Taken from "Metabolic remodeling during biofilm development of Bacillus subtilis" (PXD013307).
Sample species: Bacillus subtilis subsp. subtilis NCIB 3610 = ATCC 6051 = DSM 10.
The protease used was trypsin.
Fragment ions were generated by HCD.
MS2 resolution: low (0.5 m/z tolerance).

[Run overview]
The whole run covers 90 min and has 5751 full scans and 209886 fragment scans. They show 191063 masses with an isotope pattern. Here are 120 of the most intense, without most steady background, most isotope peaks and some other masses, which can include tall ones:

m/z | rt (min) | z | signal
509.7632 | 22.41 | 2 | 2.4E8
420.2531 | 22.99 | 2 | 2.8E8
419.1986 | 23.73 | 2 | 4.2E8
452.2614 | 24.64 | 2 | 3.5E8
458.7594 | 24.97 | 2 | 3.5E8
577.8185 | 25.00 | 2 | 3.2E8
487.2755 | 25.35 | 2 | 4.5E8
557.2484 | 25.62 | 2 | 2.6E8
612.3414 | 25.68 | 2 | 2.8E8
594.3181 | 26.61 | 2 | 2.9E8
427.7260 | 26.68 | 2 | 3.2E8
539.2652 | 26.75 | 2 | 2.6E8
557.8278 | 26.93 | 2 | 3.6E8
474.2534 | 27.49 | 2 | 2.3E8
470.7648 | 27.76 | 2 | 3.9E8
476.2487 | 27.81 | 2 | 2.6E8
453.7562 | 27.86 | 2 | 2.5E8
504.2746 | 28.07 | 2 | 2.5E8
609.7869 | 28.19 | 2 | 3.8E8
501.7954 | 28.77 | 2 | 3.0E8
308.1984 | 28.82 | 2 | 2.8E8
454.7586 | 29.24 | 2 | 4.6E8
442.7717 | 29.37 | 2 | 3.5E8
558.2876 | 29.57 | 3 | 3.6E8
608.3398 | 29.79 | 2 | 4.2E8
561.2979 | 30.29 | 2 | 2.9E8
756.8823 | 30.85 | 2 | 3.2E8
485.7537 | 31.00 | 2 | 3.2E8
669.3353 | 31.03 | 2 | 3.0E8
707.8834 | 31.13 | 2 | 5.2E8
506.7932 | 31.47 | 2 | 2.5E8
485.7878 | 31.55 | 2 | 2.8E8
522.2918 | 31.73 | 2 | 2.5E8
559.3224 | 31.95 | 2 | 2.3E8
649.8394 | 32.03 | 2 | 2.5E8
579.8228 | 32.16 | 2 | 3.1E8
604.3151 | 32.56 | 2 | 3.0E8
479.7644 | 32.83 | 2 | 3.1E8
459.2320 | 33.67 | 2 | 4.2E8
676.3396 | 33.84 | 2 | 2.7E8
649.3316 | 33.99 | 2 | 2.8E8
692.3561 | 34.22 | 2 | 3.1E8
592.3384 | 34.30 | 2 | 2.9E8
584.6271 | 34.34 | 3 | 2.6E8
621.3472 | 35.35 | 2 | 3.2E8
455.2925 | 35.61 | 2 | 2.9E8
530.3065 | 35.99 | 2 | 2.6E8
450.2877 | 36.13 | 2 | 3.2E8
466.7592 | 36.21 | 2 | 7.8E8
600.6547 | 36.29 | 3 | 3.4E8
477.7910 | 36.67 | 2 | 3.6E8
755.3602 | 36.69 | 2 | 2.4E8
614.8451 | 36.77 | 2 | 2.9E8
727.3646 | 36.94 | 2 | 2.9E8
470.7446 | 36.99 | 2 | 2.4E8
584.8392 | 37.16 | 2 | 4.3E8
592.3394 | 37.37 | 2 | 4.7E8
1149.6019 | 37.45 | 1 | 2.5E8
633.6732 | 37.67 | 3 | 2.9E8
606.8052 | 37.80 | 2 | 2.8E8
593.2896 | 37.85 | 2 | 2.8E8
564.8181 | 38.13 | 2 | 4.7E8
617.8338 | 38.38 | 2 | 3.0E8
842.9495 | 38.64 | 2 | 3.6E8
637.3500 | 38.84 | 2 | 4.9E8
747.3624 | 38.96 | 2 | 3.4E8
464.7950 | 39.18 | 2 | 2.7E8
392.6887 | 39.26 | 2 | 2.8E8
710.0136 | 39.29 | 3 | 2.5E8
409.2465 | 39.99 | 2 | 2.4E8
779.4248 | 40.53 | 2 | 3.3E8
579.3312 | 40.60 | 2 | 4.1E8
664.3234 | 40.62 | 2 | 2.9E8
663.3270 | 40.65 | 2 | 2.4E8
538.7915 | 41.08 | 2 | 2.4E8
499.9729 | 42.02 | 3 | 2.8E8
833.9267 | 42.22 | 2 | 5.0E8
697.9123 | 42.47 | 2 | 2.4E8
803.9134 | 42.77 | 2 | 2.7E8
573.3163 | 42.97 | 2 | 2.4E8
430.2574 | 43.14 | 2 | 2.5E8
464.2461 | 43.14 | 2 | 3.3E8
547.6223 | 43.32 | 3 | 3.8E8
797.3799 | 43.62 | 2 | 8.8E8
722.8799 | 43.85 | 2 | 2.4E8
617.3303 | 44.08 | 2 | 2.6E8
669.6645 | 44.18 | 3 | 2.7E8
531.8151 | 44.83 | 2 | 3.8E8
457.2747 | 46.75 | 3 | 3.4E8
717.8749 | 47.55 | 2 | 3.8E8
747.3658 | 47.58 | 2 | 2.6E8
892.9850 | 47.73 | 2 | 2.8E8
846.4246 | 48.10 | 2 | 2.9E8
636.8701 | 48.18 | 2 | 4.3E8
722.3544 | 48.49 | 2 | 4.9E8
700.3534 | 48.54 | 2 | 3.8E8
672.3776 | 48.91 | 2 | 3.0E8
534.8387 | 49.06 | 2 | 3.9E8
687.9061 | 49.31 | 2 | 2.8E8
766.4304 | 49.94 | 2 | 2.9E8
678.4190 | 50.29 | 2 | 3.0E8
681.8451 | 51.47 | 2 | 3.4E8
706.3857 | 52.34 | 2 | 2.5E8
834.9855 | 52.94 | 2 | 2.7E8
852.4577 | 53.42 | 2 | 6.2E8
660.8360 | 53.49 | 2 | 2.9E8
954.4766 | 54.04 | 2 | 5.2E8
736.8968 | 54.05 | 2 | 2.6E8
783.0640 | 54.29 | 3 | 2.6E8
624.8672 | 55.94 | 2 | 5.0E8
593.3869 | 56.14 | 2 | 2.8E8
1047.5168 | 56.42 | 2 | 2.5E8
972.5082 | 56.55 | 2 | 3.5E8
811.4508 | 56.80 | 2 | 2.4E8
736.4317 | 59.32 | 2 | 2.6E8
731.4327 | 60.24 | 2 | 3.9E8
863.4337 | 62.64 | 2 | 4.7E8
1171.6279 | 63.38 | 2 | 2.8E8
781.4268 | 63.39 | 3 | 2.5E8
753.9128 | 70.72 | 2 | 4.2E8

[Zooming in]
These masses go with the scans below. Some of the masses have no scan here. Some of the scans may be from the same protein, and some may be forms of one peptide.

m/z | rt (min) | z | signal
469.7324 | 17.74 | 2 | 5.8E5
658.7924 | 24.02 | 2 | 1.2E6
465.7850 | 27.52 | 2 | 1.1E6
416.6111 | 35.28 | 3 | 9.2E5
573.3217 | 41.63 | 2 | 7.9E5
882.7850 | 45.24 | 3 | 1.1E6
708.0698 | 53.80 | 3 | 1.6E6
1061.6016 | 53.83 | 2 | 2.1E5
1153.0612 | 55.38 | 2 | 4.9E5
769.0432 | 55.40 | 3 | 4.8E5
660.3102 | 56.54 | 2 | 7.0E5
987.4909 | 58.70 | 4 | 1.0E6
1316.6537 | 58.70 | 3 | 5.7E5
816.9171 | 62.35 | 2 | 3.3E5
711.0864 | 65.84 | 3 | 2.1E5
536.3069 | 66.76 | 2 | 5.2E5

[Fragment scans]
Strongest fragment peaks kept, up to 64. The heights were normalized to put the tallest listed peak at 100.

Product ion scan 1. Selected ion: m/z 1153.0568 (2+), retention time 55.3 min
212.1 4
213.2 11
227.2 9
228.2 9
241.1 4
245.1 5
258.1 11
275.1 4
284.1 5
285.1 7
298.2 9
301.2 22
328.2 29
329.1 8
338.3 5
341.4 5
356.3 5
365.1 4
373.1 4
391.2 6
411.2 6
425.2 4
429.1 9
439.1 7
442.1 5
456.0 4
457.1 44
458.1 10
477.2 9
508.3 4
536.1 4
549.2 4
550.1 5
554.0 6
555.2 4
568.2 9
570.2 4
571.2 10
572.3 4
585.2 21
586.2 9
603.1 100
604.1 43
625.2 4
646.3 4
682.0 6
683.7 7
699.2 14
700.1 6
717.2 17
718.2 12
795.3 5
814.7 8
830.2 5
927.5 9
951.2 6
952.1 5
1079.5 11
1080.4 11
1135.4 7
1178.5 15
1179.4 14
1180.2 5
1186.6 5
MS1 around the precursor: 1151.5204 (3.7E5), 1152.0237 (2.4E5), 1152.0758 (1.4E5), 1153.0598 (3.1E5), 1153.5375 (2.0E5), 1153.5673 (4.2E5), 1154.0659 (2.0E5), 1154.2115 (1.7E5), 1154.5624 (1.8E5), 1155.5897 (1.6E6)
Candidate: INGVWEDHQVLAILNPDDEQ (prob. 99%)
Source protein: Probable N-acetyltransferase YjcK (yjcK, O31633)
Fragment matches:
- 258.1: y2-H2O
- 285.1: b3
- 356.3: a4
- 373.1: y3-H2O
- 391.2: y3
- 570.2: b5
- 585.2: y5-H2O
- 586.2: y5-H2O M+1
- 603.1: y5
- 604.1: y5 M+1
- 699.2: b6
- 700.1: b6 M+1
- 717.2: y6
- 830.2: y7
- 1079.5: b9
- 1178.5: b10
- 1179.4: b10 M+1

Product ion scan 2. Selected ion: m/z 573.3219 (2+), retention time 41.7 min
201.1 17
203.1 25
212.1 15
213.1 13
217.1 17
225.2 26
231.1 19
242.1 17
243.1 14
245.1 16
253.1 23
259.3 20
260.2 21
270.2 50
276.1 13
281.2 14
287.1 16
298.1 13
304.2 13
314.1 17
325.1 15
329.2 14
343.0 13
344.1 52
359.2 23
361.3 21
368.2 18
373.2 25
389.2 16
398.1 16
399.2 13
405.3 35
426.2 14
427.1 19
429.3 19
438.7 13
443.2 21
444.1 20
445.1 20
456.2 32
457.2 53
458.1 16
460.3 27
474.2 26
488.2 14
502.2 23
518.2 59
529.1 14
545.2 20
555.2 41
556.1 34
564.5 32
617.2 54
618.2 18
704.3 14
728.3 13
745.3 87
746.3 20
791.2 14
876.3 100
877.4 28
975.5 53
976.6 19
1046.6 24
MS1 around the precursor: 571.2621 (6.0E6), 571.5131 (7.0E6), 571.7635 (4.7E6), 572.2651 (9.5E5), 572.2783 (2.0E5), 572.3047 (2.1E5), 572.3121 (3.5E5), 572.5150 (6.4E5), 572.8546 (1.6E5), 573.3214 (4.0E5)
Candidate: VAVMQVLTER (prob. 99%)
Source protein: Uncharacterized protein YlqD (ylqD, O31739)
Fragment matches:
- 242.1: a3
- 270.2: b3
- 287.1: y2-NH3
- 304.2: y2
- 373.2: a4 or y6++
- 405.3: y3
- 438.7: y7++
- 488.2: y8++
- 518.2: y4
- 529.1: b5
- 564.5: precursor-H2O++
- 617.2: y5
- 618.2: y5 M+1
- 745.3: y6
- 746.3: y6 M+1
- 876.3: y7
- 877.4: y7 M+1
- 975.5: y8
- 976.6: y8 M+1
- 1046.6: y9

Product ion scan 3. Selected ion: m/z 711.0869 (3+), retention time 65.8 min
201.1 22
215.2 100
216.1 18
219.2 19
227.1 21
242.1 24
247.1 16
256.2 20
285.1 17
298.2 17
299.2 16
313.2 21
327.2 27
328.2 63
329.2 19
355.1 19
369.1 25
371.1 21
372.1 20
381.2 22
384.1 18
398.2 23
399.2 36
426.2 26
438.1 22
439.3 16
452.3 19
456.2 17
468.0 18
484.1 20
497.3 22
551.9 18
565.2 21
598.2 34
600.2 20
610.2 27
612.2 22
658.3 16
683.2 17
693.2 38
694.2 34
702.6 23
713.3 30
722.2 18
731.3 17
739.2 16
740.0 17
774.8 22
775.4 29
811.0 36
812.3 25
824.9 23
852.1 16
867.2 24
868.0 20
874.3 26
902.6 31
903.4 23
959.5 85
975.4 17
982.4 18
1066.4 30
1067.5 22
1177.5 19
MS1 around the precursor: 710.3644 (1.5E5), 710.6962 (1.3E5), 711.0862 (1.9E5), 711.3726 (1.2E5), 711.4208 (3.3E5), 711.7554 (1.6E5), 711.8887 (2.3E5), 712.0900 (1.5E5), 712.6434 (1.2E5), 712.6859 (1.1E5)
Candidate: TLLALAAGLLQTEDLGIYKK (prob. 90%)
Source protein: Protein PhoH2 (ylaK, O07635)
Fragment matches:
- 215.2: b2
- 328.2: b3
- 381.2: b4-H2O
- 399.2: b4 or y10+++
- 438.1: y3
- 598.2: y10++
- 775.4: y14++
- 867.2: y16++
- 902.6: y17++
- 959.5: y18++
- 1066.4: y9
- 1067.5: y9 M+1

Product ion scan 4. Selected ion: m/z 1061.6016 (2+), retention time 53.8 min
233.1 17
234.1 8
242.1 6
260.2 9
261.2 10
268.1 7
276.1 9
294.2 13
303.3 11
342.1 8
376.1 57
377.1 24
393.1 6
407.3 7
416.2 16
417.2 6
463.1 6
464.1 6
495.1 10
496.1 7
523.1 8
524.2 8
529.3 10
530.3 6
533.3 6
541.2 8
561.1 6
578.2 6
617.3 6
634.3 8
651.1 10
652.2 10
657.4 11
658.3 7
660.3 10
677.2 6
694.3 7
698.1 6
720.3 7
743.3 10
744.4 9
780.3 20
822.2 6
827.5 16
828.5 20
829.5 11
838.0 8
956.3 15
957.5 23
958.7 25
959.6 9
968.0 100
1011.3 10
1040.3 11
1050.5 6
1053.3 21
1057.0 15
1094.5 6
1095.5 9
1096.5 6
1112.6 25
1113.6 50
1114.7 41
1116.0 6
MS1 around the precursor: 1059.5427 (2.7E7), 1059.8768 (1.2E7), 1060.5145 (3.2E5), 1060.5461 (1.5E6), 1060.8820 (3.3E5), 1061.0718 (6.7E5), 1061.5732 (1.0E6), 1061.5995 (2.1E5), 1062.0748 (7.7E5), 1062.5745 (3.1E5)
Candidate: IIDFQIAQVHTLPLGSELK (prob. 90%)
Source protein: Uncharacterized protein YlqD (ylqD, O31739)
Fragment matches:
- 242.1: y2-H2O
- 260.2: y2
- 342.1: b3
- 533.3: y5
- 617.3: b5
- 743.3: y7
- 957.5: y9
- 1094.5: y10

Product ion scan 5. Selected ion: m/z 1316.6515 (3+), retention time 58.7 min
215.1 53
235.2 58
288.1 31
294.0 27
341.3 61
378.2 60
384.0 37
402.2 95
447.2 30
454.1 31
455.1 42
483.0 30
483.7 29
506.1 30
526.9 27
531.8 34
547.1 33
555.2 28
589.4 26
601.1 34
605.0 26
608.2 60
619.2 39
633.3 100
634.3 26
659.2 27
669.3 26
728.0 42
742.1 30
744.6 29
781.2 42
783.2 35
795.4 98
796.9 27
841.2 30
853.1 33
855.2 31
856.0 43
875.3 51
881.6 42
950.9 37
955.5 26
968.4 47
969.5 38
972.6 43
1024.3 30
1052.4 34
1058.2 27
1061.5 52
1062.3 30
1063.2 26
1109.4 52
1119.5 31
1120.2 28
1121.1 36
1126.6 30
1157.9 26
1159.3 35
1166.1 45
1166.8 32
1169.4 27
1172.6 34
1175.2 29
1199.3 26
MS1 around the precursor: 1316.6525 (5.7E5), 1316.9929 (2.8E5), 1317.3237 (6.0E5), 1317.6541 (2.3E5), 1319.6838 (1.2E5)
Candidate: TIYVRPLEVTDAEENLGLQSENRDFFEQFSMIR as its M+1 isotope (prob. 85%); else something else (prob. 15%)
Source protein: Probable N-acetyltransferase YjcK (yjcK, O31633)
Fragment matches:
- 215.1: b2
- 288.1: y2
- 378.2: b3
- 506.1: y4
- 633.3: b5
- 634.3: b5 M+1
- 744.6: b13++
- 781.2: y6
- 950.9: b17++
- 955.5: b8-NH3
- 972.6: b8
- 1024.3: y16++
- 1052.4: y17++
- 1109.4: y18++
- 1166.1: y19++
- 1172.6: b10

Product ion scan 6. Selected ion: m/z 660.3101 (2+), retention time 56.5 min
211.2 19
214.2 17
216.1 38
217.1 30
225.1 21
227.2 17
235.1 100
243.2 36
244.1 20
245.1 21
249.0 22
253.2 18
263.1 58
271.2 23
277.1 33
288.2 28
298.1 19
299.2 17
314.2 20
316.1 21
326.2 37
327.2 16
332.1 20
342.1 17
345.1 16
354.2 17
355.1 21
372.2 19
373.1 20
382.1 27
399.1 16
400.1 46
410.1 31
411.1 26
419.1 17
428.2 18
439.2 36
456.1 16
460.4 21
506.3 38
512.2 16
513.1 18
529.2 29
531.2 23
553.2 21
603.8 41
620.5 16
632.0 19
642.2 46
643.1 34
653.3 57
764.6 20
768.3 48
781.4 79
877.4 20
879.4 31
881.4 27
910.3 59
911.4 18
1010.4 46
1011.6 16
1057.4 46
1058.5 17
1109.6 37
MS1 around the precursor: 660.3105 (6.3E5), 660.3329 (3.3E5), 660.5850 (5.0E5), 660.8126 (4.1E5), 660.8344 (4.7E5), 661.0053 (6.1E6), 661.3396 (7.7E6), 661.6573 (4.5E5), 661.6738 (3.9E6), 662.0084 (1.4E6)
Candidate: DFFEQFSMIR (prob. 99%)
Source protein: Probable N-acetyltransferase YjcK (yjcK, O31633)
Fragment matches:
- 235.1: a2
- 245.1: b2-H2O
- 263.1: b2
- 288.2: y2
- 382.1: a3
- 410.1: b3
- 419.1: y3
- 506.3: y4
- 529.2: y8++
- 653.3: y5
- 781.4: y6
- 910.3: y7
- 911.4: y7 M+1
- 1057.4: y8
- 1058.5: y8 M+1

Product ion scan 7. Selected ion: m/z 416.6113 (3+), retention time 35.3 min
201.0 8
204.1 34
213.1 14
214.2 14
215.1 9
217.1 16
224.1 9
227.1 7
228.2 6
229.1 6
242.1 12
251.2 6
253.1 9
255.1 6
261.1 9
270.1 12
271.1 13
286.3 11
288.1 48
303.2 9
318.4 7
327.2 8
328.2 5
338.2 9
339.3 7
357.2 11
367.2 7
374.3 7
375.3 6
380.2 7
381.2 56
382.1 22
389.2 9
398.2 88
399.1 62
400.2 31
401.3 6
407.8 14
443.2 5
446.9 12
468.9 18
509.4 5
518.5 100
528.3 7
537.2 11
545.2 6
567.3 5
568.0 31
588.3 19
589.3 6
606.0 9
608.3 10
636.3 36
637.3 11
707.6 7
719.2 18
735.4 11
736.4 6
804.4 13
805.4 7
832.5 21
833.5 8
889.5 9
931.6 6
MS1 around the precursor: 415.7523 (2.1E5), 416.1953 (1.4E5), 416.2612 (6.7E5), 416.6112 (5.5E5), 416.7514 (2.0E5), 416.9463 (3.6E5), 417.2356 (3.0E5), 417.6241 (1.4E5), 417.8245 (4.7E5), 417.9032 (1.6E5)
Candidate: LVVARPIVPVGK (prob. 99%)
Source protein: Protein PhoH2 (ylaK, O07635)
Fragment matches:
- 204.1: y2
- 213.1: b2
- 270.1: b5++
- 303.2: y3
- 468.9: y9++
- 518.5: y10++
- 568.0: y11++
- 636.3: b6
- 637.3: b6 M+1

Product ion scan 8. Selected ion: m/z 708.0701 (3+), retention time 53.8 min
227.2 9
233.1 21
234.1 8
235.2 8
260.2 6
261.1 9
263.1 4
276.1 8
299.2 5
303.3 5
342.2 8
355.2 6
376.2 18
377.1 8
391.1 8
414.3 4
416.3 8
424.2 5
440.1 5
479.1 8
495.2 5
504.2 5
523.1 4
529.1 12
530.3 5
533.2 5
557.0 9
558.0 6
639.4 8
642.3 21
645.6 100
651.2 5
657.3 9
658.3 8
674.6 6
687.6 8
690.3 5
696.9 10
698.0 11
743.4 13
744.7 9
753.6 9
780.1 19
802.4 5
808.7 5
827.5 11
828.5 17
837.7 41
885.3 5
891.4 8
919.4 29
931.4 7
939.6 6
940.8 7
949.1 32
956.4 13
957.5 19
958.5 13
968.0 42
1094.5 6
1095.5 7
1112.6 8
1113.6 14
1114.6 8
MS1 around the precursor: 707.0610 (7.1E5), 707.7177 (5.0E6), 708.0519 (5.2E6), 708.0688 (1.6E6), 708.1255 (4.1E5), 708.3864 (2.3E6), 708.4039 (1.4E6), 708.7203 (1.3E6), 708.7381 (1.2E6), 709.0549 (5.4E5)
The same neutral mass as scan 4, at another charge and at about the same time. Recurring here: that scan's b3, y2, y5, y7, y9 and y10.
Candidate: IIDFQIAQVHTLPLGSELK (prob. 90%)
Source protein: Uncharacterized protein YlqD (ylqD, O31739)
Fragment matches:
- 227.2: b2
- 260.2: y2
- 342.2: b3
- 533.2: y5
- 696.9: y13++
- 743.4: y7
- 753.6: y14++
- 891.4: y16++
- 957.5: y9
- 958.5: y9 M+1
- 1094.5: y10

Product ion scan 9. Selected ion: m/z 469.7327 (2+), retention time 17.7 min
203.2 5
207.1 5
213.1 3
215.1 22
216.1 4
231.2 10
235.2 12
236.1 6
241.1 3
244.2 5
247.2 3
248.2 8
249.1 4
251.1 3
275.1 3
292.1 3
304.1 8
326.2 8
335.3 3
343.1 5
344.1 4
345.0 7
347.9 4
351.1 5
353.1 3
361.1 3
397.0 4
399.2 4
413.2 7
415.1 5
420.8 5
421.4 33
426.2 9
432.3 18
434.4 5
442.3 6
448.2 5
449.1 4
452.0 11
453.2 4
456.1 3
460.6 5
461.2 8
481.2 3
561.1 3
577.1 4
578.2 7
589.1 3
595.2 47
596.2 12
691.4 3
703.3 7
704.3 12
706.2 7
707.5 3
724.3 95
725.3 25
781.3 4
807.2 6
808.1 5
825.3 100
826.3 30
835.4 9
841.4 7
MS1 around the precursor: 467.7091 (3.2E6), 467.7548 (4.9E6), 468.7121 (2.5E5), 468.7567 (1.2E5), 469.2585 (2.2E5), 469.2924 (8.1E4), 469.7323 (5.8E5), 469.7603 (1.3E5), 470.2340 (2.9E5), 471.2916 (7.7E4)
Candidate: ITEYQER (prob. 90%)
Source protein: Probable N-acetyltransferase YjcK (yjcK, O31633)
Fragment matches:
- 215.1: b2
- 304.1: y2
- 326.2: b3-H2O
- 415.1: y3-NH3
- 432.3: y3
- 578.2: y4-NH3
- 595.2: y4
- 596.2: y4 M+1
- 724.3: y5
- 725.3: y5 M+1
- 825.3: y6
- 826.3: y6 M+1

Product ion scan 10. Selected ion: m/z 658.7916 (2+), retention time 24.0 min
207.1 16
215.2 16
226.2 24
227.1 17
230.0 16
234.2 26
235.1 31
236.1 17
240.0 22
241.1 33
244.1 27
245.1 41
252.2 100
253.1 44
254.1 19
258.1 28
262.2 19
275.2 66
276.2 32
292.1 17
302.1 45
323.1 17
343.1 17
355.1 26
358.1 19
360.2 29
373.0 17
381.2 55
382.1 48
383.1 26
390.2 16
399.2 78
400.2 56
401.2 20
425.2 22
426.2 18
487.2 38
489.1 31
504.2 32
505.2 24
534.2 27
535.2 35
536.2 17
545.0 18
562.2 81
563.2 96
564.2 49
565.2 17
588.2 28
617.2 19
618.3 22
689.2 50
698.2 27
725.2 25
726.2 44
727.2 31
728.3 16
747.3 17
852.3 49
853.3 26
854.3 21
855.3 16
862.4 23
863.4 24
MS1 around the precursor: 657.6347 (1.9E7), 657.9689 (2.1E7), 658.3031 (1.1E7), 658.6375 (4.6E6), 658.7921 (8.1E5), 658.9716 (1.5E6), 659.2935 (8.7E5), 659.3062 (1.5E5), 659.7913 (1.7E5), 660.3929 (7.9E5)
Candidate: ADDYYTVEGQR (prob. 90%)
Source protein: Probable N-acetyltransferase YjcK (yjcK, O31633)
Fragment matches:
- 302.1: b3
- 343.1: y3-NH3
- 360.2: y3
- 489.1: y4
- 588.2: y5
- 689.2: y6
- 852.3: y7
- 853.3: y7 M+1

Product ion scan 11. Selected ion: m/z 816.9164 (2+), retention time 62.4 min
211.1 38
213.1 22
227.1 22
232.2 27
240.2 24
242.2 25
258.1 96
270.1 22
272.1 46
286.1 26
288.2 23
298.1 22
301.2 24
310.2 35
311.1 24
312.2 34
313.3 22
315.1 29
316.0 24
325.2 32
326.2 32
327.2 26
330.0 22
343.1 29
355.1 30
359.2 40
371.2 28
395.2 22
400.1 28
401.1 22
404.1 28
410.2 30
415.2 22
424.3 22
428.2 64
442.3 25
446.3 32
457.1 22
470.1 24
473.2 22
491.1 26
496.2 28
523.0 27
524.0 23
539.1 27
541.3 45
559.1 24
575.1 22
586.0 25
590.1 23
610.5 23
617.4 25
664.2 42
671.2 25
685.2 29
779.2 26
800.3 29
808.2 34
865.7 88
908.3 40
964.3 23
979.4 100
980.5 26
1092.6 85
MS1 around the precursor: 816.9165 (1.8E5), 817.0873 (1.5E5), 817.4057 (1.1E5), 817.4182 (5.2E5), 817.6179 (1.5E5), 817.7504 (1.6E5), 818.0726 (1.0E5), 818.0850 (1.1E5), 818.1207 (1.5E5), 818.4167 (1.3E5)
Candidate: ADAIGLLAEDFLNDR (prob. 99%)
Source protein: Protein PhoH2 (ylaK, O07635)
Fragment matches:
- 258.1: b3
- 272.1: y2-H2O
- 343.1: a4
- 371.2: b4
- 404.1: y3
- 410.2: b5-H2O
- 428.2: b5
- 541.3: b6
- 664.2: y5
- 779.2: y6
- 808.2: precursor-H2O++
- 908.3: y7
- 979.4: y8
- 980.5: y8 M+1
- 1092.6: y9

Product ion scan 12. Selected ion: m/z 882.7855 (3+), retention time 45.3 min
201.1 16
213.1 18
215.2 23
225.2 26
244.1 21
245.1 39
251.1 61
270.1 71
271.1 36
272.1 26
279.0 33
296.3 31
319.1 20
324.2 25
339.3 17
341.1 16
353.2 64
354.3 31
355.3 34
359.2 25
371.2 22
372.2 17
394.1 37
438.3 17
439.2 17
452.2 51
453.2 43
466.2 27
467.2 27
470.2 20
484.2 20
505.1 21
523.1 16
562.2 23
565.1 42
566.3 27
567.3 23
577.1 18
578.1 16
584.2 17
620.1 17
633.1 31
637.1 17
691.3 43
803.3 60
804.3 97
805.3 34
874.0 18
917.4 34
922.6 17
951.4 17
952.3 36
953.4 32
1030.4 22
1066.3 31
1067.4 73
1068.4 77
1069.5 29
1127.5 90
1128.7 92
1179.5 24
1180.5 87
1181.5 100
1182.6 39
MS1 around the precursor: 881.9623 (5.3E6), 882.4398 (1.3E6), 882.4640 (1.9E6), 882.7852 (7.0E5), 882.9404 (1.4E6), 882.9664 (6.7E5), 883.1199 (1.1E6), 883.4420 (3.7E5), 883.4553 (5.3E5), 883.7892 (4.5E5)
Candidate: TIYVRPLEVTDAEENLGLQSENR (prob. 90%)
Source protein: Probable N-acetyltransferase YjcK (yjcK, O31633)
Fragment matches:
- 215.2: b2
- 505.1: y4
- 633.1: y5
- 803.3: y7
- 922.6: b16++
- 951.4: b17++
- 1030.4: y9
- 1179.5: b21++

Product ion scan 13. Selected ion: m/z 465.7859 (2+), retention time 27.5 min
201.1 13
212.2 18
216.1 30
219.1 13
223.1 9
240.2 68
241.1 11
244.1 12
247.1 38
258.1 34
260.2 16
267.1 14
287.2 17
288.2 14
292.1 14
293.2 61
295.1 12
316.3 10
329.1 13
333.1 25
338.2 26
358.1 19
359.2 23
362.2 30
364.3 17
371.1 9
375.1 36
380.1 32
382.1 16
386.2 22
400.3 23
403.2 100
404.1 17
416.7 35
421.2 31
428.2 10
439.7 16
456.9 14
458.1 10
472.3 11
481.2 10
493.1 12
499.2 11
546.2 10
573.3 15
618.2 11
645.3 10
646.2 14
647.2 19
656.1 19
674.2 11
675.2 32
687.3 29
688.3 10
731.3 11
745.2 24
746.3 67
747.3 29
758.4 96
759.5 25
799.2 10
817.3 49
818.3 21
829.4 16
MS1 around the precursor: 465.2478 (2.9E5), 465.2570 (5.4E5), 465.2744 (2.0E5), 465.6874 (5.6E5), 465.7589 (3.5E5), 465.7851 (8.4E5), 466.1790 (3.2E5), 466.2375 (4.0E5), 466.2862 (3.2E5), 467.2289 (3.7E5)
Candidate: TAANTIVIK (prob. 99%)
Source protein: Uncharacterized protein YlqD (ylqD, O31739)
Fragment matches:
- 216.1: a3
- 244.1: b3
- 260.2: y2
- 358.1: b4
- 359.2: y3
- 380.1: y7++
- 456.9: precursor-H2O++
- 472.3: y4
- 573.3: y5
- 687.3: y6
- 688.3: y6 M+1
- 758.4: y7
- 759.5: y7 M+1
- 829.4: y8

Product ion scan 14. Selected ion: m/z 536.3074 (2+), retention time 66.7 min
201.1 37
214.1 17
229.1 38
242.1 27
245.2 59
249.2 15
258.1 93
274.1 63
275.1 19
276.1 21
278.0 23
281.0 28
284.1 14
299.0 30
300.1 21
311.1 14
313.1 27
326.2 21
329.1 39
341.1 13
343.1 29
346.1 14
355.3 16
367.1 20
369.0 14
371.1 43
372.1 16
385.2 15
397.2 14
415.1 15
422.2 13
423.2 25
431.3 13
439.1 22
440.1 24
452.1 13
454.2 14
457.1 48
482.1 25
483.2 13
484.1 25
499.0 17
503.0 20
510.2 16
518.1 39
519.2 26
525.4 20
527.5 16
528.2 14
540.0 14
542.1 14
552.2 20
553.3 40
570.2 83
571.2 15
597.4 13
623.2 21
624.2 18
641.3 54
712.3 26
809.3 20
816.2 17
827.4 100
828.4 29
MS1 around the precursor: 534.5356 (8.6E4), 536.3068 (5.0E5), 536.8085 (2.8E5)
Candidate: SGLAQLAADLL (prob. 99%)
Source protein: Protein PhoH2 (ylaK, O07635)
Fragment matches:
- 245.2: y2
- 258.1: b3
- 311.1: b4-H2O
- 329.1: b4
- 431.3: y4
- 439.1: b5-H2O
- 440.1: b5-NH3
- 457.1: b5
- 527.5: precursor-H2O++
- 570.2: b6
- 571.2: b6 M+1
- 641.3: b7
- 712.3: b8
- 827.4: b9
- 828.4: b9 M+1

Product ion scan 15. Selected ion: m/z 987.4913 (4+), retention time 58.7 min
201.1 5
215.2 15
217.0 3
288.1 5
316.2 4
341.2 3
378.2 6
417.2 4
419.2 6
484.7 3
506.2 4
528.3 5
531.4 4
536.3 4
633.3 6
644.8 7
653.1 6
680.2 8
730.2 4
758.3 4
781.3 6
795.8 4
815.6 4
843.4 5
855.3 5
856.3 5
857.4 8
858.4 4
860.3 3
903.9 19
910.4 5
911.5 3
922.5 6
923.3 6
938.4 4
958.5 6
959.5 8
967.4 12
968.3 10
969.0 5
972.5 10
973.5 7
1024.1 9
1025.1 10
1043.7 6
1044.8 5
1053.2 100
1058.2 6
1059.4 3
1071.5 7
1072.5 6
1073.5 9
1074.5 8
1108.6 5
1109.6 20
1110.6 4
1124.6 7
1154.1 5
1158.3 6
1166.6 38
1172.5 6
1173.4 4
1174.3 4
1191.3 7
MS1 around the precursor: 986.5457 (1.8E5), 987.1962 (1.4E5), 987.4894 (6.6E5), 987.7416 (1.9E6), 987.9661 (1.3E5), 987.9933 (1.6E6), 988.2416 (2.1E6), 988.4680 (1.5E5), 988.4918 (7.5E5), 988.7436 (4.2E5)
Against scan 6, this peptide measures about 2627.33 Da heavier. Recurring here: that scan's y2, y3, y4, y5, y6 and y7.
Candidate: TIYVRPLEVTDAEENLGLQSENRDFFEQFSMIR (prob. 99%)
Source protein: Probable N-acetyltransferase YjcK (yjcK, O31633)
Fragment matches:
- 215.2: b2
- 288.1: y2
- 378.2: b3
- 419.2: y3
- 506.2: y4
- 633.3: b5
- 653.1: y5
- 781.3: y6
- 843.4: b7
- 910.4: y7
- 911.5: y7 M+1
- 922.5: b16++
- 967.4: y15++
- 972.5: b8
- 973.5: b8 M+1
- 1024.1: y16++
- 1073.5: y27+++
- 1172.5: b10
- 1173.4: b10 M+1

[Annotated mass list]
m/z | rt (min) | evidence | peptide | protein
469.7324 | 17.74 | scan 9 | ITEYQER | yjcK
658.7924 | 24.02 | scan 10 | ADDYYTVEGQR | yjcK
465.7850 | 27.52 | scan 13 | TAANTIVIK | ylqD
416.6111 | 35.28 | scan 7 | LVVARPIVPVGK | ylaK
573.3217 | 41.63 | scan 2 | VAVMQVLTER | ylqD
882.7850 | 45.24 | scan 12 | TIYVRPLEVTDAEENLGLQSENR | yjcK
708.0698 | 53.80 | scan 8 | IIDFQIAQVHTLPLGSELK | ylqD
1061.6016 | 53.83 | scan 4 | IIDFQIAQVHTLPLGSELK | ylqD
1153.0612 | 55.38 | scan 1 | INGVWEDHQVLAILNPDDEQ | yjcK
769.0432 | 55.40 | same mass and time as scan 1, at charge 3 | INGVWEDHQVLAILNPDDEQ | yjcK
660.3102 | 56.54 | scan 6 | DFFEQFSMIR | yjcK
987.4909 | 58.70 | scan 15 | TIYVRPLEVTDAEENLGLQSENRDFFEQFSMIR | yjcK
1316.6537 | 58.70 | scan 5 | TIYVRPLEVTDAEENLGLQSENRDFFEQFSMIR as its M+1 isotope | yjcK
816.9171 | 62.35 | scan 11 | ADAIGLLAEDFLNDR | ylaK
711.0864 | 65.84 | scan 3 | TLLALAAGLLQTEDLGIYKK | ylaK
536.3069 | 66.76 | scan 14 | SGLAQLAADLL | ylaK

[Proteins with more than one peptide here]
- Scans 1, 5, 6, 9, 10, 12 and 15: 6 peptides of Probable N-acetyltransferase YjcK (yjcK, O31633). These scans cover residues 6-49, 52-58 and 162-181 of its 181 residues.
- Scans 2, 4, 8 and 13: 3 peptides of Uncharacterized protein YlqD (ylqD, O31739). These scans cover residues 7-16, 72-90 and 110-118 of its 128 residues.
- Scans 3, 7, 11 and 14: 4 peptides of Protein PhoH2 (ylaK, O07635). These scans cover residues 137-151, 266-297 and 432-442 of its 442 residues.